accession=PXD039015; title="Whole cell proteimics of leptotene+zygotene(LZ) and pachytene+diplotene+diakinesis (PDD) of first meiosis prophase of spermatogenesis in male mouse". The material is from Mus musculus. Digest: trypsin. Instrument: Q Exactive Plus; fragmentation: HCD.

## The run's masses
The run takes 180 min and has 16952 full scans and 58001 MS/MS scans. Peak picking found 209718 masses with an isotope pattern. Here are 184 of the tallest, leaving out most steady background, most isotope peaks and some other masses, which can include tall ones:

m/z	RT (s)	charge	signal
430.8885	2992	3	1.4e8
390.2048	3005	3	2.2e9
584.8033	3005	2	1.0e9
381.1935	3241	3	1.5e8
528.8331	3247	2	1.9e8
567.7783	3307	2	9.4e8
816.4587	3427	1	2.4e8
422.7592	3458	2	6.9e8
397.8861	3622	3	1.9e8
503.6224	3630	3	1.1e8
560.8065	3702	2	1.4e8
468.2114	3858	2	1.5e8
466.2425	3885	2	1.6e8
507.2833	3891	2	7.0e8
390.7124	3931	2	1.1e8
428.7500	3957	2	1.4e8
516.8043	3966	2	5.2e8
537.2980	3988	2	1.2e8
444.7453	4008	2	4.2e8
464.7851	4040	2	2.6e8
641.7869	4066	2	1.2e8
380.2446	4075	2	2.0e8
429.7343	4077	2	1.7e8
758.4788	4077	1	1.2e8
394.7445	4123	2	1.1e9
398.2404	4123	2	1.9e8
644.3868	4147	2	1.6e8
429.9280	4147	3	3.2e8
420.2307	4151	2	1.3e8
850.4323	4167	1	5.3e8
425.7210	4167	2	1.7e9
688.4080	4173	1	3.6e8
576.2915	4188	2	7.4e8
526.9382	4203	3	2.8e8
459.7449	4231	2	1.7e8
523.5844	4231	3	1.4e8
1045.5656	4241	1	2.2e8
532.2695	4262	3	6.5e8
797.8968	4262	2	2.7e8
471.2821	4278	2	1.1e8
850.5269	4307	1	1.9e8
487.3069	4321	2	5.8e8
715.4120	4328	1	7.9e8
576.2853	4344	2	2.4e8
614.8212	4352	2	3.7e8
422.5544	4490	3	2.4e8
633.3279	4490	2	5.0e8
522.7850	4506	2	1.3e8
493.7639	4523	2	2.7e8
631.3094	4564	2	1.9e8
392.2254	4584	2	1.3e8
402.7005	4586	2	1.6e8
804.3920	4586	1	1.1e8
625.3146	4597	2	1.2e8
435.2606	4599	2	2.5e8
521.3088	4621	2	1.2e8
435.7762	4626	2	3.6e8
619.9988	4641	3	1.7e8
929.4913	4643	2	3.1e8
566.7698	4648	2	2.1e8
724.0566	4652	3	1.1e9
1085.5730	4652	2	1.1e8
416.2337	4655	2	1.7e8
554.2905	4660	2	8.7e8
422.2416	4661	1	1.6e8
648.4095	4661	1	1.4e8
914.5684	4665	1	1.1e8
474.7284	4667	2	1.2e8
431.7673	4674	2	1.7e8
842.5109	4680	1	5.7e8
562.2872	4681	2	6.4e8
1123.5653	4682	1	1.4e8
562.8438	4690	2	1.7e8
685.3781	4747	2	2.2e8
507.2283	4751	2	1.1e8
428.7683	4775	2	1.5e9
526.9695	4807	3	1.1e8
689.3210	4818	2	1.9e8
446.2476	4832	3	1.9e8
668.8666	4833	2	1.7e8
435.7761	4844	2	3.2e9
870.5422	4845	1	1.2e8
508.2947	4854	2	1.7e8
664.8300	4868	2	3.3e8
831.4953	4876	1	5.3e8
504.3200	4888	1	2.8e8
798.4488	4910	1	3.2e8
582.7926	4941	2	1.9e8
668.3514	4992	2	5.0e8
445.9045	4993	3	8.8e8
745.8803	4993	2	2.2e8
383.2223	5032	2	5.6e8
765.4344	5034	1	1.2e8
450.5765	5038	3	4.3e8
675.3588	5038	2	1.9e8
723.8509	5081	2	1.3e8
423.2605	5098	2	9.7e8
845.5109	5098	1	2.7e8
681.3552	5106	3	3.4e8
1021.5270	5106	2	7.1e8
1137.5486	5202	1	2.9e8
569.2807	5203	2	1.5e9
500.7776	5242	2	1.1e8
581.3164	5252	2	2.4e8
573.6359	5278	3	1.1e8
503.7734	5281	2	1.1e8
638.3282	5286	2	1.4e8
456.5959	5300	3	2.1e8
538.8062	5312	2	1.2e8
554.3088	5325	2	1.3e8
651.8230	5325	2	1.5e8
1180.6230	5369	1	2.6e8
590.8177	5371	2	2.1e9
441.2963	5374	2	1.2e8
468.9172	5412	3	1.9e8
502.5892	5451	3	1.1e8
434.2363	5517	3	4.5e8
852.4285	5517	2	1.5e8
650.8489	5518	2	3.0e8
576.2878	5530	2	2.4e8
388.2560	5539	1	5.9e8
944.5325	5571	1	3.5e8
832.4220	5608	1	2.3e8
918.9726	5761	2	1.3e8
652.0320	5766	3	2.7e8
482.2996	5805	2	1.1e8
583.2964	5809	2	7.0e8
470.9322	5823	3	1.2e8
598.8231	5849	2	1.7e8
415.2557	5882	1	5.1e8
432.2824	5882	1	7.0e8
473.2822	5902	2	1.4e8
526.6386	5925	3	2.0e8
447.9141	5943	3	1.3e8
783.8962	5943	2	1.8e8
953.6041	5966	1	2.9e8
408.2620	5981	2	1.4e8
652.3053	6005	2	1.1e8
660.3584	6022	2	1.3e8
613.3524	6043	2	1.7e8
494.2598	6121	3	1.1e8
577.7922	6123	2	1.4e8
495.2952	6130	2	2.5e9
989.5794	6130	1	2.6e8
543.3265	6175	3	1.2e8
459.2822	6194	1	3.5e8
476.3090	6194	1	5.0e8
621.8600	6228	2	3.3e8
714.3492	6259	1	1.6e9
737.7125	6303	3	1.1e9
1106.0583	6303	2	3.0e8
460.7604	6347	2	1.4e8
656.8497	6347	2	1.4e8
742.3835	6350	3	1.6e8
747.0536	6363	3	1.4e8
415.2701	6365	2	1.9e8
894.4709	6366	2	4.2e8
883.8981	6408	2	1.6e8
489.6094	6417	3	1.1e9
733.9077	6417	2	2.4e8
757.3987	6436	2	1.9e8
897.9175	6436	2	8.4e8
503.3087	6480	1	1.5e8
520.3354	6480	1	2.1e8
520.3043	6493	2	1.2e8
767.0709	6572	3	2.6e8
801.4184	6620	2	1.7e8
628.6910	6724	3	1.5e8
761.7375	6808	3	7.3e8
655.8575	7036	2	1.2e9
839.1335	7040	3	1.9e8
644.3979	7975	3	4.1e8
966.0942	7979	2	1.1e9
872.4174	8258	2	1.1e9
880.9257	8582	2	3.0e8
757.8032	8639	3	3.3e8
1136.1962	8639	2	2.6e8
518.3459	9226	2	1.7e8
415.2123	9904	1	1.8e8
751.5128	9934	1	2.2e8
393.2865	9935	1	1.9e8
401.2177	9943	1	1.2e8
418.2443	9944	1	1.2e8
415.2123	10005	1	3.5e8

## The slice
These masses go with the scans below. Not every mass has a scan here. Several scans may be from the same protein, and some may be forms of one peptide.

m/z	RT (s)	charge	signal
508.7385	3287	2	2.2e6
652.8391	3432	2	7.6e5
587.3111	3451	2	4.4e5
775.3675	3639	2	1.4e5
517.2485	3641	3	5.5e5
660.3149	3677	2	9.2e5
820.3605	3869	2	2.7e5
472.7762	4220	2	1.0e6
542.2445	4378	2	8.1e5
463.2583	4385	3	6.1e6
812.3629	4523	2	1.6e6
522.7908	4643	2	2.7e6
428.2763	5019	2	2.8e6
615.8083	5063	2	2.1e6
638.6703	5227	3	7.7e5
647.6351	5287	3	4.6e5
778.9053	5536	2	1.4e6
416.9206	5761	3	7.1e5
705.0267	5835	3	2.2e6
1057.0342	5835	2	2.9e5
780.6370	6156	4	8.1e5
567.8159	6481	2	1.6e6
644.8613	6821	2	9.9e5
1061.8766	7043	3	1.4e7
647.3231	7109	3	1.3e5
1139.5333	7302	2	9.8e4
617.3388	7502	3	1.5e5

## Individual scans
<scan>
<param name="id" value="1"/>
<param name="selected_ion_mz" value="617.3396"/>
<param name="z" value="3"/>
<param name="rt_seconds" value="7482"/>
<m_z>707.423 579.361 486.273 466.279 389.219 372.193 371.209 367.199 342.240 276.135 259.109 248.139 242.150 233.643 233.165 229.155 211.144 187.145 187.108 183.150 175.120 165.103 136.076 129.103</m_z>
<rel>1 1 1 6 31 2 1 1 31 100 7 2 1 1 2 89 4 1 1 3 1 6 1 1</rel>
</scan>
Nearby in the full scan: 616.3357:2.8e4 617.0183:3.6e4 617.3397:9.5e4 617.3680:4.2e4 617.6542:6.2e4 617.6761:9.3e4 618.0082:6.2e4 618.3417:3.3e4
Peak labels: 466.279 is y4 | 175.120 is y1 | 233.643 is y4++ | 579.361 is y5 | 707.423 is y6 | 187.108 is b2
Sequence: SVLQAAAAAAASMQLPPPR
Posterior probability: 0.90

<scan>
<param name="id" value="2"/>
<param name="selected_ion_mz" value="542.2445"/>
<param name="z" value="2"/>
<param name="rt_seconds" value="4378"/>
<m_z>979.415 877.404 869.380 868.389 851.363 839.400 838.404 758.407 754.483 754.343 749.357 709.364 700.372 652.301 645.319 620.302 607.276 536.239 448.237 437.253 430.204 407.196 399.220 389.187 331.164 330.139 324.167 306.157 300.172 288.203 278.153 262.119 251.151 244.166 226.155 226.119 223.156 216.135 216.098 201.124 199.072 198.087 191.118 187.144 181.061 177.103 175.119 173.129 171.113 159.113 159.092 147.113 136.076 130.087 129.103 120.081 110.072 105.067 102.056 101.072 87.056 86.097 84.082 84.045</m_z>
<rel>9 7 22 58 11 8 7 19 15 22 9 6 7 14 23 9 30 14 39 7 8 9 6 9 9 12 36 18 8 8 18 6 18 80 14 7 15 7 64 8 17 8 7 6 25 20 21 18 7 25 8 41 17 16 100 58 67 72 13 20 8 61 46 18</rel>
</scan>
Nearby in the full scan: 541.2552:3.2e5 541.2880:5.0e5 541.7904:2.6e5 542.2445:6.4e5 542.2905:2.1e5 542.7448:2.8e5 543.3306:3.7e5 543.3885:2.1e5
Peak labels: 129.103 is y1-H2O | 216.098 is b2 | 120.081 is immonium F | 868.389 is y7 | 84.082 is immonium K-NH3 | 147.113 is y1 | 607.276 is y5 | 754.343 is y6 | 101.072 is immonium Q | 84.045 is immonium E-H2O | 278.153 is y2 | 199.072 is b2-NH3 | 130.087 is y1-NH3 | 536.239 is y4 | 102.056 is immonium E | 330.139 is b3 | 851.363 is y7-NH3 | 407.196 is y3 | 979.415 is y8-NH3 | 389.187 is y3-H2O | 87.056 is immonium N | 198.087 is b2-H2O
Sequence: SQNFAEEMK
Posterior probability: 0.99

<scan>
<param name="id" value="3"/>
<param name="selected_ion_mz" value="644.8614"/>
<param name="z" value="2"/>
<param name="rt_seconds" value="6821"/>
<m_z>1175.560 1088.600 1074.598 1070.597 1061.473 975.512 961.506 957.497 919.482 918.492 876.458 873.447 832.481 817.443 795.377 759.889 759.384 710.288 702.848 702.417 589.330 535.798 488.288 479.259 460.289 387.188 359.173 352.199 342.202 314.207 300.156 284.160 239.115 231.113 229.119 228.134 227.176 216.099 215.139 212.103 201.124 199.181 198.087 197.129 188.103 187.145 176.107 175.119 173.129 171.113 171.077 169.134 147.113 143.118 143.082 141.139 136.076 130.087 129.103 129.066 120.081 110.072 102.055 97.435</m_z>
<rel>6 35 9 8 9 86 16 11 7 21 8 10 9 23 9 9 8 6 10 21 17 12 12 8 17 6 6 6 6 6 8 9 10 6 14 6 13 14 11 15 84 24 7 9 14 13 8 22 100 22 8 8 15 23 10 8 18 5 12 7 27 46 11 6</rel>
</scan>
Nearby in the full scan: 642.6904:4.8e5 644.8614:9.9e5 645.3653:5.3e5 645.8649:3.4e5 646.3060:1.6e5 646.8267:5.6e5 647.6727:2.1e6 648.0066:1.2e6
Peak labels: 173.129 is a2 | 975.512 is y9 | 201.124 is b2 | 1088.600 is y10 | 199.181 is int LL-CO | 817.443 is y7 | 143.118 is int LG-CO | 175.119 is y1 | 171.113 is int LG | 702.417 is y6 | 918.492 is y8 | 460.289 is y4 | 589.330 is y5 | 229.119 is int DL | 227.176 is int LL | 535.798 is y10-H2O++ | 957.497 is y9-H2O | 102.055 is immonium E | 479.259 is y9-H2O++ | 314.207 is b3 | 387.188 is int LGTD
Sequence: SLLGTDLESVVR
Posterior probability: 0.99

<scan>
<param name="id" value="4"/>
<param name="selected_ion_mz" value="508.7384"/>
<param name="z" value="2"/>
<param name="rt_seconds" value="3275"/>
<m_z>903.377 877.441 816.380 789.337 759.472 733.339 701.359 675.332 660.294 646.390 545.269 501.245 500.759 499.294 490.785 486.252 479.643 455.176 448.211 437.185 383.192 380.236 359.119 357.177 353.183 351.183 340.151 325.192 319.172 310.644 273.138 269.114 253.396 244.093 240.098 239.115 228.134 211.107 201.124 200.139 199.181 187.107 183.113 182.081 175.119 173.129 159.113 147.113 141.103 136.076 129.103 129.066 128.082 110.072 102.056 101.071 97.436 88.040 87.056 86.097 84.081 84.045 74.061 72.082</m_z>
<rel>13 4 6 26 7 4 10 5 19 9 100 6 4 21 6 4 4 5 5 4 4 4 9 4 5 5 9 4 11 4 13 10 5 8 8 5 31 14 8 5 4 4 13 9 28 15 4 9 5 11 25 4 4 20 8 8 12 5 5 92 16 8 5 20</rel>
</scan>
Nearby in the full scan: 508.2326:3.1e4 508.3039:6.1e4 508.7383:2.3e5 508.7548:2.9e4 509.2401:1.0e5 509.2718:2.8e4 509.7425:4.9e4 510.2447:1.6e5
Peak labels: 545.269 is y5 | 86.097 is immonium L/I | 228.134 is b2 | 175.119 is y1 | 789.337 is y7 | 660.294 is y6 | 211.107 is b2-NH3 | 273.138 is y5++ | 903.377 is y8 | 319.172 is y3 | 340.151 is b3-NH3 | 359.119 is int NED | 244.093 is int NE | 102.056 is immonium E | 84.045 is immonium E-H2O | 200.139 is a2 | 88.040 is immonium D | 87.056 is immonium N | 455.176 is b4-NH3 | 448.211 is y4 | 357.177 is b3
Sequence: LNEDPEGSR
Posterior probability: 0.99

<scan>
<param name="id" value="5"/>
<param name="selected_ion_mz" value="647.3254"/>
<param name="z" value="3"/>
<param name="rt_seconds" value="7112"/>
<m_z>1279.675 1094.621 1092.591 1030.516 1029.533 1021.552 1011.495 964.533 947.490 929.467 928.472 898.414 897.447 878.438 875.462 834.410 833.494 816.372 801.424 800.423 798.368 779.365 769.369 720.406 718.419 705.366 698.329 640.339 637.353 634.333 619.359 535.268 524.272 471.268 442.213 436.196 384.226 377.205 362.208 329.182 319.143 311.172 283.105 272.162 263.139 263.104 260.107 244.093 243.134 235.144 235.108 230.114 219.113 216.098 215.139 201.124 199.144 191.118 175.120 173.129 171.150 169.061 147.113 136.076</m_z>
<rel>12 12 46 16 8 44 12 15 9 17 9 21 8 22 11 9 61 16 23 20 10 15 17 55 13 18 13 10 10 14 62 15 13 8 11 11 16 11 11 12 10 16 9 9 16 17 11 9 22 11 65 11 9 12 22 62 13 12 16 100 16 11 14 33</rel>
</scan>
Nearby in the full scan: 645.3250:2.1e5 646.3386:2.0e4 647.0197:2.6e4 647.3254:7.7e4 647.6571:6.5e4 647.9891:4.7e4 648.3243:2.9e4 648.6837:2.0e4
Peak labels: 173.129 is a2 | 201.124 is b2 | 136.076 is immonium Y | 898.414 is y7 | 705.366 is y6-CH4SO | 769.369 is y6 | 929.467 is b9 | 816.372 is b8 | 175.120 is y1 | 535.268 is y4 | 634.333 is y5-CH4SO | 698.329 is y5 | 1011.495 is y8 | 436.196 is y3 | 798.368 is b8-H2O | 834.410 is y7-CH4SO | 471.268 is y4-CH4SO
Sequence: LSEEASQALIEAYVNM(+15.99)R
Posterior probability: 0.90

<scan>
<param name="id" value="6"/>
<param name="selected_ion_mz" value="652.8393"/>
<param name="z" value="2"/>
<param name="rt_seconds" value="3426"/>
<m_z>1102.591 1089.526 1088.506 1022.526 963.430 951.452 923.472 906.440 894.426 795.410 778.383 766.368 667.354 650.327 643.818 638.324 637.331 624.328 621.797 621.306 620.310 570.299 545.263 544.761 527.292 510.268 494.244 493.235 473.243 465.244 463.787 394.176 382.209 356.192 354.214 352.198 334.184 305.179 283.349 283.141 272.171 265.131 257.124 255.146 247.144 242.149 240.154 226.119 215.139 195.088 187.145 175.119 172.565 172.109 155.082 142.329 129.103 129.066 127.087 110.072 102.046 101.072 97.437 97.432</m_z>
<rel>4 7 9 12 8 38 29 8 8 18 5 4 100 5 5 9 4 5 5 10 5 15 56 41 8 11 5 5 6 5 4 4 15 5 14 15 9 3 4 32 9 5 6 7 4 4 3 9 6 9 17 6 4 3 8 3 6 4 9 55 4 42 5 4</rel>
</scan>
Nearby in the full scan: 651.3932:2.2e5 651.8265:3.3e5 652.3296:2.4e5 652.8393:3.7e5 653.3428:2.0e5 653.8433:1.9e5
Peak labels: 667.354 is y6 | 101.072 is immonium Q | 283.141 is b3 | 923.472 is y8 | 795.410 is y7 | 382.209 is b4 | 570.299 is y5 | 354.214 is a4 | 1022.526 is y9 | 510.268 is b5 | 621.306 is b6-NH3 | 638.324 is b6 | 226.119 is int PQ | 334.184 is y6++ | 127.087 is a2 | 155.082 is b2 | 906.440 is y8-NH3 | 255.146 is a3 | 175.119 is y1 | 257.124 is int QQ | 473.243 is y4 | 624.328 is y11++ | 620.310 is b6-H2O | 493.235 is b5-NH3 | 650.327 is y6-NH3 | 265.131 is b3-H2O | 778.383 is y7-NH3 | 356.192 is int QVQ
Sequence: GPQVQQPPPSNR
Posterior probability: 0.99

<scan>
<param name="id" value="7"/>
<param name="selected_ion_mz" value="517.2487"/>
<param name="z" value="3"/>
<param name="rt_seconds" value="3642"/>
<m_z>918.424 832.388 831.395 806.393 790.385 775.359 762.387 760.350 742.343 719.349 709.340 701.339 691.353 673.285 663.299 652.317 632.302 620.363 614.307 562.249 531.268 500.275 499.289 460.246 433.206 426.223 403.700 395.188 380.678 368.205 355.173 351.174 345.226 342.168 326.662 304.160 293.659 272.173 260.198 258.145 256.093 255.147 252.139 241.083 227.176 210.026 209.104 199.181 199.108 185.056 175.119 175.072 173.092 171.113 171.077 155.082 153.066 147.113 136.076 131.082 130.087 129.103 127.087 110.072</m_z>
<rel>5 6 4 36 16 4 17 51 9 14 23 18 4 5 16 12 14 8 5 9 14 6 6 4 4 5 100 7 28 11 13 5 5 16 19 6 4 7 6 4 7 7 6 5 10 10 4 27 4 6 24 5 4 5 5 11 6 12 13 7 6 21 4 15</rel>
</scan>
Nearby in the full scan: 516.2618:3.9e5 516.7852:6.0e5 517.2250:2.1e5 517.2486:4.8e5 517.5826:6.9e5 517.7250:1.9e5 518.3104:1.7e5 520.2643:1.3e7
Peak labels: 760.350 is y6 | 380.678 is y6++ | 175.119 is y1 | 701.339 is b7-H2O | 762.387 is a8 | 790.385 is b8 | 663.299 is y5 | 531.268 is b5 | 719.349 is b7 | 136.076 is immonium Y | 368.205 is b4 | 562.249 is y4 | 742.343 is y6-H2O | 304.160 is y2 | 614.307 is b6-H2O | 918.424 is y8 | 831.395 is y7 | 691.353 is a7 | 433.206 is y3
Sequence: RGPGYTSAPTEEER
Posterior probability: 0.99

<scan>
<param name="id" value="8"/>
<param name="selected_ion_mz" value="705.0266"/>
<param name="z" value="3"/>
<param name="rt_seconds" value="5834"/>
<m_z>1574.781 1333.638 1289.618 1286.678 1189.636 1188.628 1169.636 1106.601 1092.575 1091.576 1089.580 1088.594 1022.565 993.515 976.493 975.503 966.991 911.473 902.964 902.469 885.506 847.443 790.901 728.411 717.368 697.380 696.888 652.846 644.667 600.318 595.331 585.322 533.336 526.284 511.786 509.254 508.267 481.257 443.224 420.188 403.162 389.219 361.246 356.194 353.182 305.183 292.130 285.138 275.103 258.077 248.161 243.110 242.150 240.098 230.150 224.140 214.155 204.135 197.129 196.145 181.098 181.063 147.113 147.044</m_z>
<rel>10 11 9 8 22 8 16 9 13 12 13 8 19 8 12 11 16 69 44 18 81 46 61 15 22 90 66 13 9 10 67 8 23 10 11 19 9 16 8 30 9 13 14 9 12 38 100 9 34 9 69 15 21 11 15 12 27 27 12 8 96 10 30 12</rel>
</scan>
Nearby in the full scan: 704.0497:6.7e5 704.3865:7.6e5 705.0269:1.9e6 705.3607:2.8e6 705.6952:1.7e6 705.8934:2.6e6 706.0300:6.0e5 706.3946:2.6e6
Peak labels: 292.130 is b2 | 248.161 is y2 | 911.473 is y16++ | 595.331 is y11++ | 790.901 is y14++ | 847.443 is y15++ | 902.964 is y16-NH3++ | 275.103 is b2-NH3 | 420.188 is b3 | 147.113 is y1 | 533.336 is y5 | 717.368 is y13++ | 902.469 is y9-H2O | 966.991 is y17-NH3++ | 230.150 is y2-H2O | 361.246 is y3 | 652.846 is y12++ | 975.503 is y17++ | 403.162 is b3-NH3 | 1286.678 is y12-H2O
Sequence: YQQLFEDIRGQSDTAITK
Posterior probability: 0.99
Probably mixed in: QLFHPEQLITGK (2+), giving 204.135 is y2 | 242.150 is b2 | 305.183 is y3 | 389.219 is b3 | 885.506 is y8 | 993.515 is b8 | 1022.565 is y9 | 1106.601 is b9 | 1169.636 is y10

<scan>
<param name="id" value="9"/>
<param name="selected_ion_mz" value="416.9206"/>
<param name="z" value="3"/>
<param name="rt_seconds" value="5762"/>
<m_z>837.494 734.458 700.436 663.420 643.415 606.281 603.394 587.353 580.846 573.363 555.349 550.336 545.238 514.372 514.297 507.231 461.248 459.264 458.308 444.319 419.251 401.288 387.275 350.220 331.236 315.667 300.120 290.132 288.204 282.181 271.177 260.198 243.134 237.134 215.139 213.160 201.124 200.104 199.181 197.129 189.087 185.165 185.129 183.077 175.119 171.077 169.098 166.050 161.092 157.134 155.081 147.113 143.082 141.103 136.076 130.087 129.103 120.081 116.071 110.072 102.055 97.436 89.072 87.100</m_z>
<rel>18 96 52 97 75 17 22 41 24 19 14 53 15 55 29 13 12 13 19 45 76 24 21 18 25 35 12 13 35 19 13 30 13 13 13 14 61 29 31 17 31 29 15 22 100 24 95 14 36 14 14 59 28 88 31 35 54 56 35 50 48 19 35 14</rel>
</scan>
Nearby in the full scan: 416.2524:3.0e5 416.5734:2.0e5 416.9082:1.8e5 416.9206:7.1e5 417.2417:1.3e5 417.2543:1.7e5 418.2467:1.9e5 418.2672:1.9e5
Peak labels: 175.119 is y1 | 419.251 is y7++ | 700.436 is y6 | 110.072 is immonium H | 102.055 is immonium E | 587.353 is y5 | 200.104 is b2 | 580.846 is y10-NH3++ | 183.077 is b2-NH3 | 387.275 is y3 | 458.308 is y4 | 350.220 is int LVH | 837.494 is y7
Sequence: AQLVHLEALVR
Posterior probability: 0.98

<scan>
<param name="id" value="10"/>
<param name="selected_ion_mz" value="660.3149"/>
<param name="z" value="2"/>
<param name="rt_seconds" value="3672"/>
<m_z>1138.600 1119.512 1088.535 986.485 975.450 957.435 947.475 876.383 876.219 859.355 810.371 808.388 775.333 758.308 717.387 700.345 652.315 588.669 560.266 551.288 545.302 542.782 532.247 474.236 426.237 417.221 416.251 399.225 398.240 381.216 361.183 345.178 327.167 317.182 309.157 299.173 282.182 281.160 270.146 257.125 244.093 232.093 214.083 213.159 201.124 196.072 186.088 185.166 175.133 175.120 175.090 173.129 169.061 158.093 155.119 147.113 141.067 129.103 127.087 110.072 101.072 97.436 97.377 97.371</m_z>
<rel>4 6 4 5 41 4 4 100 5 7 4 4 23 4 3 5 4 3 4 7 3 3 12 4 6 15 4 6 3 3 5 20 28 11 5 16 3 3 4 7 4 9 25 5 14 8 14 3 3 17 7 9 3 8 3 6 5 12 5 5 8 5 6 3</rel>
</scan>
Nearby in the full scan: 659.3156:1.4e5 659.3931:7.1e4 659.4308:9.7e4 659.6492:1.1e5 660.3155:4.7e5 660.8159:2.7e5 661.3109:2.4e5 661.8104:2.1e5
Peak labels: 876.383 is y7 | 975.450 is y8 | 327.167 is b4-H2O | 214.083 is b3-H2O | 775.333 is y6 | 345.178 is b4 | 175.120 is y1 | 417.221 is y3 | 201.124 is int SL | 532.247 is y4 | 317.182 is a4 | 232.093 is b3 | 173.129 is int SL-CO | 158.093 is y1-NH3 | 101.072 is immonium Q | 859.355 is y7-NH3 | 426.237 is b5-H2O | 213.159 is int LV | 957.435 is y8-H2O | 758.308 is y6-NH3 | 244.093 is int NE | 1088.535 is y9 | 185.166 is int LV-CO
Sequence: GSSLVTNEDNQR
Posterior probability: 0.99

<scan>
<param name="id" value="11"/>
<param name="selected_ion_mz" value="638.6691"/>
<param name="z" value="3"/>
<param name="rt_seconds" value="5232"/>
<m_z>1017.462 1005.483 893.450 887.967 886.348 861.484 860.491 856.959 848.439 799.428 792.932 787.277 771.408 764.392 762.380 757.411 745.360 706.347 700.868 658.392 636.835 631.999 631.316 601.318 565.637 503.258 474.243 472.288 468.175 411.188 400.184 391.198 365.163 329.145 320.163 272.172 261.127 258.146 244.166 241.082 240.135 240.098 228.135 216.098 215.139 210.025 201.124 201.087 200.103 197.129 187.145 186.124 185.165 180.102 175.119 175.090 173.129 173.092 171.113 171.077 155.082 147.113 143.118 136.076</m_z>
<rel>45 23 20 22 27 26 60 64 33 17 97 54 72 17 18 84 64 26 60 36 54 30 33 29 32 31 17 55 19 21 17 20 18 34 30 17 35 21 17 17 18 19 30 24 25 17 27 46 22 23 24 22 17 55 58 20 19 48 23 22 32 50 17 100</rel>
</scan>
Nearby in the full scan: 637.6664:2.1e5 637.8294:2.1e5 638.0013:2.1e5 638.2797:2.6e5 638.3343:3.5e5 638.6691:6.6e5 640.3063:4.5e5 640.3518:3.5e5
Peak labels: 792.932 is y14++ | 757.411 is y13++ | 856.959 is y15++ | 700.868 is y12++ | 175.119 is y1 | 636.835 is y11++ | 173.092 is a2 | 201.087 is b2 | 329.145 is b3 | 848.439 is y15-NH3++ | 601.318 is y10++ | 400.184 is b4
Sequence: AEQALQASQVAENELRR isolated at M+1
Posterior probability: 0.90

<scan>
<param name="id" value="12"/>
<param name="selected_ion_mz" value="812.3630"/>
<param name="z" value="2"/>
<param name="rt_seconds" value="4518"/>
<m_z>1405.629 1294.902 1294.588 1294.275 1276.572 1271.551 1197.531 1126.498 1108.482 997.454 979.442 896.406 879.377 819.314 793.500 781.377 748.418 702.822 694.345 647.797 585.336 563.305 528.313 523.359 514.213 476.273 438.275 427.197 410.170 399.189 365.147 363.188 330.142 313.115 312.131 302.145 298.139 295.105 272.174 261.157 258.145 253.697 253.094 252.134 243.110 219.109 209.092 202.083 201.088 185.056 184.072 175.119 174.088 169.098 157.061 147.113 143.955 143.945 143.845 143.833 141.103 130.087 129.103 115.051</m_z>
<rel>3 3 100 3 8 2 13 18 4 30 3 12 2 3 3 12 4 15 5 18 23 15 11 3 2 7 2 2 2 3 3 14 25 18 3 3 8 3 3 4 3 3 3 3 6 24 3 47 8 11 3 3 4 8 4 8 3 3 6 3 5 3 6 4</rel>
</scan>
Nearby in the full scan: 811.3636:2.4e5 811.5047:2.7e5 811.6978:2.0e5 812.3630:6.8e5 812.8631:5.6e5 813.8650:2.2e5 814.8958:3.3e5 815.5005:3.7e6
Peak labels: 1294.588 is y12 | 202.083 is b2 | 997.454 is y9 | 330.142 is b3 | 313.115 is b3-NH3 | 647.797 is y12++ | 1126.498 is y10 | 702.822 is y13-H2O++ | 563.305 is y5 | 363.188 is y3 | 1197.531 is y11 | 781.377 is y7 | 896.406 is y8 | 185.056 is b2-NH3 | 298.139 is int PAE | 147.113 is y1 | 169.098 is int PA | 201.088 is int AE | 1276.572 is y12-H2O | 476.273 is y4 | 243.110 is int NQ | 129.103 is y1-H2O | 141.103 is int PA-CO | 694.345 is y6 | 174.088 is a2 | 1108.482 is y10-H2O | 1405.629 is y13-NH3 | 979.442 is y9-H2O | 399.189 is int PAET | 184.072 is b2-H2O | 258.145 is y2-H2O | 302.145 is a3 | 130.087 is y1-NH3 | 312.131 is b3-H2O | 410.170 is b4-NH3 | 879.377 is y8-NH3 | 427.197 is b4 | 514.213 is int PAETD
Sequence: SNQPAETDSMSLSEK
Posterior probability: 0.99

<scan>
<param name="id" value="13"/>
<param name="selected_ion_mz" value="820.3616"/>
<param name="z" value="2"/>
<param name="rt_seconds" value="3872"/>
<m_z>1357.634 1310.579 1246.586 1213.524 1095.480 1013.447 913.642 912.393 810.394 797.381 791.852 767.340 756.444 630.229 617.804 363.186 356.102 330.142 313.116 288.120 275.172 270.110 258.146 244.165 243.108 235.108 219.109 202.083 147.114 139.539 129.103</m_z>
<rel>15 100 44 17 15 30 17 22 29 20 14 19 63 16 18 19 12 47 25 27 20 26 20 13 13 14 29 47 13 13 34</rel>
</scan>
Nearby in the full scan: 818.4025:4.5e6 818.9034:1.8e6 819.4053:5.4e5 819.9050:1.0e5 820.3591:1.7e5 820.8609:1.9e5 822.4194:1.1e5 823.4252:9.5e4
Compared with scan 12, this peptide measures about 16.00 Da heavier. Recurring here: that scan's b2, b3, y1 and y3. Shifted by that mass: that scan's y7 to 797.381, y8 to 912.393, y9 to 1013.447, y11 to 1213.524, y12 to 1310.579.
Peak labels: 1310.579 is y12 | 202.083 is b2 | 330.142 is b3 | 1246.586 is y12-CH4SO | 129.103 is y1-H2O | 1013.447 is y9 | 313.116 is b3-NH3 | 912.393 is y8 | 258.146 is y2-H2O | 797.381 is y7 | 363.186 is y3 | 1213.524 is y11 | 147.114 is y1 | 243.108 is int NQ
Sequence: SNQPAETDSM(+15.99)SLSEK
Posterior probability: 0.99

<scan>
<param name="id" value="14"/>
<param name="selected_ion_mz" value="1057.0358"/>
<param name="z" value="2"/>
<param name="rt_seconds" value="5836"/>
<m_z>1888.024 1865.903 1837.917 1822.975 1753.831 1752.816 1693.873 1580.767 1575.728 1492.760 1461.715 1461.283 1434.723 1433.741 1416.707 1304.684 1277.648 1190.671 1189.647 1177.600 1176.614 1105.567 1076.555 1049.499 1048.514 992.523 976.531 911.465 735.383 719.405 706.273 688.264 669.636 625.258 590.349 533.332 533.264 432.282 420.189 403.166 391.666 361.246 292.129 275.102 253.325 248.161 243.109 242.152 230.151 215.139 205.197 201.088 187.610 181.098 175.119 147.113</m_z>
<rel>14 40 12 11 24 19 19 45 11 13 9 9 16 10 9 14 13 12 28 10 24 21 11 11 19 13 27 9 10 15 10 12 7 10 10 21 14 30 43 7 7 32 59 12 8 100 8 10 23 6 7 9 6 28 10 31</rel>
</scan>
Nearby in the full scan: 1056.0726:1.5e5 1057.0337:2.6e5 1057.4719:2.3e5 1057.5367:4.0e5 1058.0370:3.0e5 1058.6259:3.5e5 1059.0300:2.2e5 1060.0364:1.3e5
The same neutral mass as scan 8, in a different charge state and at about the same time. The peaks in common include that scan's b2, b3, y1, y2, y3, y5 and y16++.
Peak labels: 248.161 is y2 | 292.129 is b2 | 1580.767 is y14 | 420.189 is b3 | 1865.903 is b16 | 361.246 is y3 | 147.113 is y1 | 432.282 is y4 | 1189.647 is y11 | 1753.831 is b15 M+1 | 230.151 is y2-H2O | 533.332 is y5 | 1693.873 is y15 | 1752.816 is b15 | 1048.514 is precursor-NH3++ | 533.264 is b4 | 1304.684 is y12 | 275.102 is b2-NH3 | 1837.917 is a16 | 1076.555 is y10 | 1433.741 is y13 | 242.152 is int QL | 735.383 is y7 | 1416.707 is y13-NH3 | 911.465 is y16++ | 403.166 is b3-NH3 | 215.139 is int IT
Sequence: YQQLFEDIRGQSDTAITK
Posterior probability: 0.99

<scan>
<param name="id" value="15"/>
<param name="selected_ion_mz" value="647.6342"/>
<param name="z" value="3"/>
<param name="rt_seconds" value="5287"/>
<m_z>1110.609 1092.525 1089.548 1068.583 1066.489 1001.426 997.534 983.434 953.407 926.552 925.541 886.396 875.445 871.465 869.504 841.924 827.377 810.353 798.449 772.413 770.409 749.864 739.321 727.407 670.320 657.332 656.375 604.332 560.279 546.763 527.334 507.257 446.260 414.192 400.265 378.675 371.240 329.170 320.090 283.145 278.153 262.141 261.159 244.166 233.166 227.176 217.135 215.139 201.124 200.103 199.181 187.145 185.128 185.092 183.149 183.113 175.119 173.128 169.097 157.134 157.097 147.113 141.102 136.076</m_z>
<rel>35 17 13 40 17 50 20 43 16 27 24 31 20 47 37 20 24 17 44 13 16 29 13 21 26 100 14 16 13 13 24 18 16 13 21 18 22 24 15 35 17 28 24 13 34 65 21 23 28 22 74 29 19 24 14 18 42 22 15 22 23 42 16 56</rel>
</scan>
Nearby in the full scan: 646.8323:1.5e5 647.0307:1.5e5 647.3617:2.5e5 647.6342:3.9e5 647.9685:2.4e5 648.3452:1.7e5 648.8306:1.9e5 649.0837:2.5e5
Peak labels: 136.076 is immonium Y | 1001.426 is y8 | 147.113 is y1 | 886.396 is y7 | 670.320 is y5 | 827.377 is b7 | 378.675 is b6++ | 507.257 is y4 | 278.153 is y2 | 810.353 is b7-NH3 | 739.321 is b6-NH3 | 414.192 is b7++
Sequence: QHQSFQALDSEYTQMK
Posterior probability: 0.99
Probably mixed in: ILAQAAAEGVPVR (2+), giving 175.119 is y1 | 227.176 is b2 | 371.240 is y3 | 656.375 is y6 | 727.407 is y7 | 798.449 is y8 | 997.534 is y10 | 1068.583 is y11

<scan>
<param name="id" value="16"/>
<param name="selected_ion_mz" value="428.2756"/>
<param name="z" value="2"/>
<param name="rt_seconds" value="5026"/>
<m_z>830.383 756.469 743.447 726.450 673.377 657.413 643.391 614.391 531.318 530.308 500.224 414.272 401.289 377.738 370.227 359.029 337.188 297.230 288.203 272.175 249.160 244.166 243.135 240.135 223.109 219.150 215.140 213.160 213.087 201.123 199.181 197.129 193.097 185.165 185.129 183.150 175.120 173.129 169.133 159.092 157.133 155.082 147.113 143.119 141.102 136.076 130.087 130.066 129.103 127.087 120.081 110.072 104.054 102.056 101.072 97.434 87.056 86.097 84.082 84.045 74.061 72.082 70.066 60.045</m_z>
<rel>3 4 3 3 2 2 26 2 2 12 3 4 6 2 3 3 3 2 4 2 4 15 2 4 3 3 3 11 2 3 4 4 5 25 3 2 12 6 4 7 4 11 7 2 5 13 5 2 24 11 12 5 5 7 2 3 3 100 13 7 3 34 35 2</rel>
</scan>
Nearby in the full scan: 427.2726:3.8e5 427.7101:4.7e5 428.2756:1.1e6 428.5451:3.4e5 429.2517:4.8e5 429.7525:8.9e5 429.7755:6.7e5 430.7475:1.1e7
Peak labels: 86.097 is immonium L/I | 72.082 is immonium V | 643.391 is y5 | 185.165 is a2 | 175.120 is y1 | 530.308 is y4 | 213.160 is b2 | 84.045 is immonium Q-NH3 | 288.203 is y2 | 756.469 is y6 | 370.227 is y6-NH3++ | 87.056 is immonium N | 101.072 is immonium Q
Sequence: VLLNQLR
Posterior probability: 0.95

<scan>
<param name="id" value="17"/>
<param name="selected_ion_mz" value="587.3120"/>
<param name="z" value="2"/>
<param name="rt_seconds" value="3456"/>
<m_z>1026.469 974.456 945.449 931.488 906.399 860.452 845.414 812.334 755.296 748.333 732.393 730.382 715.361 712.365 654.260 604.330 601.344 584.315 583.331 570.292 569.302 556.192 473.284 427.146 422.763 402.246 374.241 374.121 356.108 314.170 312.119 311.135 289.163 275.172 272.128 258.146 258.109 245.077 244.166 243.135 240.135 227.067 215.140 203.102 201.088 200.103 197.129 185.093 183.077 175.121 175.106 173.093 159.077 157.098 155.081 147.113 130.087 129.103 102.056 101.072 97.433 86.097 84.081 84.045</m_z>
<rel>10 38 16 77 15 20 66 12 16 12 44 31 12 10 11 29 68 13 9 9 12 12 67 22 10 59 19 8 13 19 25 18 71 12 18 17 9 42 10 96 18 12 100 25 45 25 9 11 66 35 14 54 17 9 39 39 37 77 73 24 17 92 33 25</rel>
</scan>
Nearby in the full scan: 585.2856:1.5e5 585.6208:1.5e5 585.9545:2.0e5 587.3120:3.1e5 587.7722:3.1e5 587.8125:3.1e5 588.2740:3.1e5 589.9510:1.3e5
Peak labels: 215.140 is a2 | 243.135 is b2 | 86.097 is immonium L/I | 931.488 is y8 | 129.103 is y1-H2O | 102.056 is immonium E | 732.393 is y6 | 147.113 is y1 | 130.087 is y1-NH3 | 84.081 is immonium K-NH3 | 604.330 is y5 | 84.045 is immonium E-H2O | 101.072 is immonium Q | 860.452 is y7 | 374.241 is y3 | 314.170 is b3 | 258.146 is y2-NH3 | 715.361 is y6-NH3 | 275.172 is y2 | 570.292 is b5
Sequence: LEAQQTEVQK
Posterior probability: 0.99
Probably mixed in: EAEDEQAINR (2+), giving 175.121 is y1 | 201.088 is b2 | 289.163 is y2 | 402.246 is y3 | 473.284 is y4 | 601.344 is y5 | 730.382 is y6 | 845.414 is y7 | 974.456 is y8

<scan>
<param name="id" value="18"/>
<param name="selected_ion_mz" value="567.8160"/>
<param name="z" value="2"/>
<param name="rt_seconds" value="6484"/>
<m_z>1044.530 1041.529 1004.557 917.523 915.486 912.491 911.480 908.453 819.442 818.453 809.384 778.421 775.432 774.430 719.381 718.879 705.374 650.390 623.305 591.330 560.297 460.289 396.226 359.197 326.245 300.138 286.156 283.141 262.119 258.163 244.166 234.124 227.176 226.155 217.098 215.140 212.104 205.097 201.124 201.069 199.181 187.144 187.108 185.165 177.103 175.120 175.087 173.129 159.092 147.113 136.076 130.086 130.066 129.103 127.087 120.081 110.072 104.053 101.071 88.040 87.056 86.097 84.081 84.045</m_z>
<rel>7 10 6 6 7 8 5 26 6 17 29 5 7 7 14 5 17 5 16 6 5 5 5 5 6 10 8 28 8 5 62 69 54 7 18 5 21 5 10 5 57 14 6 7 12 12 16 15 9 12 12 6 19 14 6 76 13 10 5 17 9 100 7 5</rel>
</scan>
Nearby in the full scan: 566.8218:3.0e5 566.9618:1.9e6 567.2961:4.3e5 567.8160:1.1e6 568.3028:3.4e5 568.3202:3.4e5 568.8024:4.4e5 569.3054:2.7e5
Peak labels: 86.097 is immonium L/I | 244.166 is y2 | 199.181 is a2 | 227.176 is b2 | 809.384 is y6 | 908.453 is y7 | 88.040 is immonium D | 623.305 is y5 | 129.103 is y1-H2O | 136.076 is immonium Y | 147.113 is y1 | 159.092 is immonium W | 84.081 is immonium K-NH3 | 226.155 is y2-H2O | 130.086 is y1-NH3 | 326.245 is b3 | 359.197 is y3
Sequence: LLVWTYDPK
Posterior probability: 0.99
Probably mixed in: MSVLNMVVSR (2+), giving 175.120 is y1 | 460.289 is y4 | 591.330 is y5 | 705.374 is y6 | 818.453 is y7 | 917.523 is y8 | 1004.557 is y9

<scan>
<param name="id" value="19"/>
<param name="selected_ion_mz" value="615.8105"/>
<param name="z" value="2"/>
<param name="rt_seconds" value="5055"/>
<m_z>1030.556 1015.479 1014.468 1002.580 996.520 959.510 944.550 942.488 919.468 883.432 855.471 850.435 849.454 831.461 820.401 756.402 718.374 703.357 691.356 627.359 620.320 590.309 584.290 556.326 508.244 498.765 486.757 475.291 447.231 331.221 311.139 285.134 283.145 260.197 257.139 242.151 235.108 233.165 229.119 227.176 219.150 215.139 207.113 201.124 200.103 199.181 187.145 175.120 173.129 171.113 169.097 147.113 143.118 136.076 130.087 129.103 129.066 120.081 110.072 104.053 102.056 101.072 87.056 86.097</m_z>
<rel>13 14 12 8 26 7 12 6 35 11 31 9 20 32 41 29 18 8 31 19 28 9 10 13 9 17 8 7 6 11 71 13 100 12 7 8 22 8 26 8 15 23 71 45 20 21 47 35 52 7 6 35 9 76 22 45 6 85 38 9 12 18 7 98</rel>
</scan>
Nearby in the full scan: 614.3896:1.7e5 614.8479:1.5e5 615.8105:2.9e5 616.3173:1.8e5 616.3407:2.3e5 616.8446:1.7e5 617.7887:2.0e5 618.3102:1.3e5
Peak labels: 86.097 is immonium L/I | 120.081 is immonium F | 207.113 is a2 | 129.103 is y1-H2O | 147.113 is y1 | 996.520 is y8 | 235.108 is b2 | 130.087 is y1-NH3 | 849.454 is y7 | 101.072 is immonium Q | 498.765 is y8++ | 260.197 is y2 | 104.053 is immonium M
Sequence: SFFSDKQMIK
Posterior probability: 0.65
Other candidates: YFVEAGAM(+15.99)AVR isolated at M+1 (0.10); anything else (0.25)
Another sequence also explains some of the peaks.

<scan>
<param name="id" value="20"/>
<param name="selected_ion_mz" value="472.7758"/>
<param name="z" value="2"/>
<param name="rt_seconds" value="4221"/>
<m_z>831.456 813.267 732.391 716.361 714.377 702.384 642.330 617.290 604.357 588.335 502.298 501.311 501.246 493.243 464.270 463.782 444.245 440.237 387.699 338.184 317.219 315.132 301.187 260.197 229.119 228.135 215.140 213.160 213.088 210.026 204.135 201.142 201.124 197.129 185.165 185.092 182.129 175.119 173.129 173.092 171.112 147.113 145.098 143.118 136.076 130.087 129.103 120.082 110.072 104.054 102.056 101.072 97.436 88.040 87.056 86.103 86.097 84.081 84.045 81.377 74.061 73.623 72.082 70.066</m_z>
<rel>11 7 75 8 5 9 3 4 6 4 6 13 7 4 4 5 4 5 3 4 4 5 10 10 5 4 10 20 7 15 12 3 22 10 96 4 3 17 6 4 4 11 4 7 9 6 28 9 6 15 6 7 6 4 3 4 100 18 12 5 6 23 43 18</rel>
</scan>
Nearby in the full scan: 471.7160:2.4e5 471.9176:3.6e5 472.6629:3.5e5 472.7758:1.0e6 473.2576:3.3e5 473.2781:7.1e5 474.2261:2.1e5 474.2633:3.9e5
Peak labels: 86.097 is immonium L/I | 185.165 is a2 | 732.391 is y8 | 72.082 is immonium V | 129.103 is y1-H2O | 201.124 is int SL | 213.160 is b2 | 84.081 is immonium K-NH3 | 70.066 is immonium P | 204.135 is y2 | 147.113 is y1 | 831.456 is y9 | 143.118 is int LG-CO | 173.129 is int SL-CO | 130.087 is y1-NH3 | 714.377 is y8-H2O | 317.219 is y3 | 588.335 is y6 | 185.092 is int SP | 444.245 is b5 | 338.184 is y7++ | 171.112 is int LG
Sequence: LVGSSPSLGK
Posterior probability: 0.99

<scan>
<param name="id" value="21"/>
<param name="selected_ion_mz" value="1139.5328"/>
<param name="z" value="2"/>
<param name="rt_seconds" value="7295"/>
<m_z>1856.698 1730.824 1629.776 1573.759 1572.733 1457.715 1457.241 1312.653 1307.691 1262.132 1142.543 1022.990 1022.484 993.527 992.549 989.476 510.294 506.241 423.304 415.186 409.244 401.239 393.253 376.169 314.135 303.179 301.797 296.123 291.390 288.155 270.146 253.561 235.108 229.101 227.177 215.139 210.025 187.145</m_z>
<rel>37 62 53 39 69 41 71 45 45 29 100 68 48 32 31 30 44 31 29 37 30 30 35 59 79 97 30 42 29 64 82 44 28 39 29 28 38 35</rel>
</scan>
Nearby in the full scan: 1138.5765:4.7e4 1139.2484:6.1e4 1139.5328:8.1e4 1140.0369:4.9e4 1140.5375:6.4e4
Peak labels: 1142.543 is y10 | 314.135 is int PSE | 1022.990 is y19++ M+1 | 1730.824 is y16 | 1629.776 is y15 | 1022.484 is y19++ | 1312.653 is y12 | 510.294 is y4 | 296.123 is int PSE-H2O | 1457.715 is y13-H2O | 415.186 is int PSET | 409.244 is y3 | 235.108 is b2
Sequence: YAPSETGPYGISAEVMDTYVK
Posterior probability: 0.90

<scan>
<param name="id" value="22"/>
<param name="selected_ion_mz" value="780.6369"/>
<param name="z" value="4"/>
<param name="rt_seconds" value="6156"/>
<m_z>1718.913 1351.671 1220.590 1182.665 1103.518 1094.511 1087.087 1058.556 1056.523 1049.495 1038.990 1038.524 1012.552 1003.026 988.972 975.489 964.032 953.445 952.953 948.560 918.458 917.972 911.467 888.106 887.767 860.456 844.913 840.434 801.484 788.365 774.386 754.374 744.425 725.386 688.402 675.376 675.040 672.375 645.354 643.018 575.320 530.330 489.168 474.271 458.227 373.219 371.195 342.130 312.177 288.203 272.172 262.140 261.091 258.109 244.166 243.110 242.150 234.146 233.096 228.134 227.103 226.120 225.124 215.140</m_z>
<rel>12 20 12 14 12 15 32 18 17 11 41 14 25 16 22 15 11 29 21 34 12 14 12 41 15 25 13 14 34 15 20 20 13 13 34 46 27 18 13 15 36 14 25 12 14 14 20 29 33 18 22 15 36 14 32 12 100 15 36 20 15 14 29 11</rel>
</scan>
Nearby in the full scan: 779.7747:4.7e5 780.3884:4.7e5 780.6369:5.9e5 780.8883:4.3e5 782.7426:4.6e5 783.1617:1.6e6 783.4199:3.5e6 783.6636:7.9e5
Peak labels: 242.150 is b2 | 888.106 is y24+++ M+1 | 1087.087 is y20++ | 225.124 is b2-NH3 | 342.130 is int PED | 489.168 is int PEDM(+15.99) | 371.195 is b3 | 1003.026 is y18++ | 262.140 is y2 | 887.767 is y24+++ | 458.227 is b4 | 840.434 is y7 | 226.120 is int PAG | 1718.913 is y15 | 911.467 is y8
Sequence: LQESPEDM(+15.99)PAGQTPHTIVLFAHNDLVDK isolated at M+1
Posterior probability: 0.90

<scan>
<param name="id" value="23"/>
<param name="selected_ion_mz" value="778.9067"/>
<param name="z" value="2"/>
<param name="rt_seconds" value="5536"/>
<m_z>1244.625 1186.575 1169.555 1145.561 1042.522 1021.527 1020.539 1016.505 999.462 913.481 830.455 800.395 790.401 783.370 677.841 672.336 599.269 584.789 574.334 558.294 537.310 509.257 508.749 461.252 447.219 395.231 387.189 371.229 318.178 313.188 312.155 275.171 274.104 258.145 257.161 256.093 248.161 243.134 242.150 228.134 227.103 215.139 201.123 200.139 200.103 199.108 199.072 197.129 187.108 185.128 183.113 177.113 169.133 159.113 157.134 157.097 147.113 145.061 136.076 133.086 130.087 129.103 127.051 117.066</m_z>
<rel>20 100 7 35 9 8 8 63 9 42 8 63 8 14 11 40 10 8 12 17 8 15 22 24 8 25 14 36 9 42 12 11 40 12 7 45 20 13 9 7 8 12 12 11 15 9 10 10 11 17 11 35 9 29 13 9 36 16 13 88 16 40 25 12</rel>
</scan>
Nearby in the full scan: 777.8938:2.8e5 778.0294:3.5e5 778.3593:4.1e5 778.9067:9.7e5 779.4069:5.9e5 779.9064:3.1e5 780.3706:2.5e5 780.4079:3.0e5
Peak labels: 313.188 is b3 | 129.103 is y1-H2O | 147.113 is y1 | 1145.561 is y9 | 395.231 is b4-NH3 | 461.252 is y3 | 1244.625 is y10 | 185.128 is b2 | 130.087 is y1-NH3 | 157.134 is a2 | 574.334 is y4 | 258.145 is y2-NH3 | 677.841 is y11-H2O++ | 275.171 is y2 | 830.455 is y6 | 257.161 is y2-H2O
Sequence: LAQVEGEQQLWQK
Posterior probability: 0.99

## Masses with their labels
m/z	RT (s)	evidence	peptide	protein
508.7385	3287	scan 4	LNEDPEGSR	Oard1
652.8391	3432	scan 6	GPQVQQPPPSNR	Sec23a
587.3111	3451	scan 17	LEAQQTEVQK	Cenpf
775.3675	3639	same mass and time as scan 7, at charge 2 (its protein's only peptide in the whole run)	RGPGYTSAPTEEER	Fmr1 (rests on one peptide)
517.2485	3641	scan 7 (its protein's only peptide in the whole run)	RGPGYTSAPTEEER	Fmr1 (rests on one peptide)
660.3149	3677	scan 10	GSSLVTNEDNQR	Cenpf
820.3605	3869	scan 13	SNQPAETDSM(+15.99)SLSEK	Zc3hc1
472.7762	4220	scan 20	LVGSSPSLGK	Cenpf
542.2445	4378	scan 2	SQNFAEEMK	Cenpf
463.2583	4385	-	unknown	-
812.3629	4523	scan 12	SNQPAETDSMSLSEK	Zc3hc1
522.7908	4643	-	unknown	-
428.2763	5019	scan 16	VLLNQLR	Tubgcp3
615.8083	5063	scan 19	SFFSDKQMIK (uncertain)	Mcm4, if the peptide is right
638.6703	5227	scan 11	AEQALQASQVAENELRR isolated at M+1	Cenpf
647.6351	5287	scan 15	QHQSFQALDSEYTQMK	Cenpf
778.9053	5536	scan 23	LAQVEGEQQLWQK	Cenpf
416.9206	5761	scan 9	AQLVHLEALVR	Cenpf
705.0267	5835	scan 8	YQQLFEDIRGQSDTAITK	Mcm4
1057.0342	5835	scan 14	YQQLFEDIRGQSDTAITK	Mcm4
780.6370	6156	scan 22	LQESPEDM(+15.99)PAGQTPHTIVLFAHNDLVDK isolated at M+1	Mcm4
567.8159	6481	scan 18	LLVWTYDPK	Tubgcp3
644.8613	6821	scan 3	SLLGTDLESVVR	Cenpf
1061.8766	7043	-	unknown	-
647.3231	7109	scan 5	LSEEASQALIEAYVNM(+15.99)R	Mcm4
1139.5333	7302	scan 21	YAPSETGPYGISAEVMDTYVK	Pik3c3
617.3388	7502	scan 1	SVLQAAAAAAASMQLPPPR	Tox4

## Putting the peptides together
- Scans 2, 3, 9, 10, 11, 15, 17, 20 and 23: 9 peptides of Centromere protein F (Cenpf, E9Q3P4). These scans cover residues 396-411, 456-472, 512-520, 763-774, 926-935, 1213-1223, 1655-1666, 2538-2550 and 2903-2912 of its 2997 residues.
- Scans 5, 8, 14 and 22: 3 peptides of DNA replication licensing factor MCM4 (Mcm4, P49717). These scans cover residues 353-380, 701-717 and 819-836 of its 862 residues. Scan 19 may belong here too.
- Scans 16 and 18: 2 peptides of Gamma-tubulin complex component 3 (Tubgcp3, P58854). These scans cover residues 365-373 and 768-774 of its 905 residues.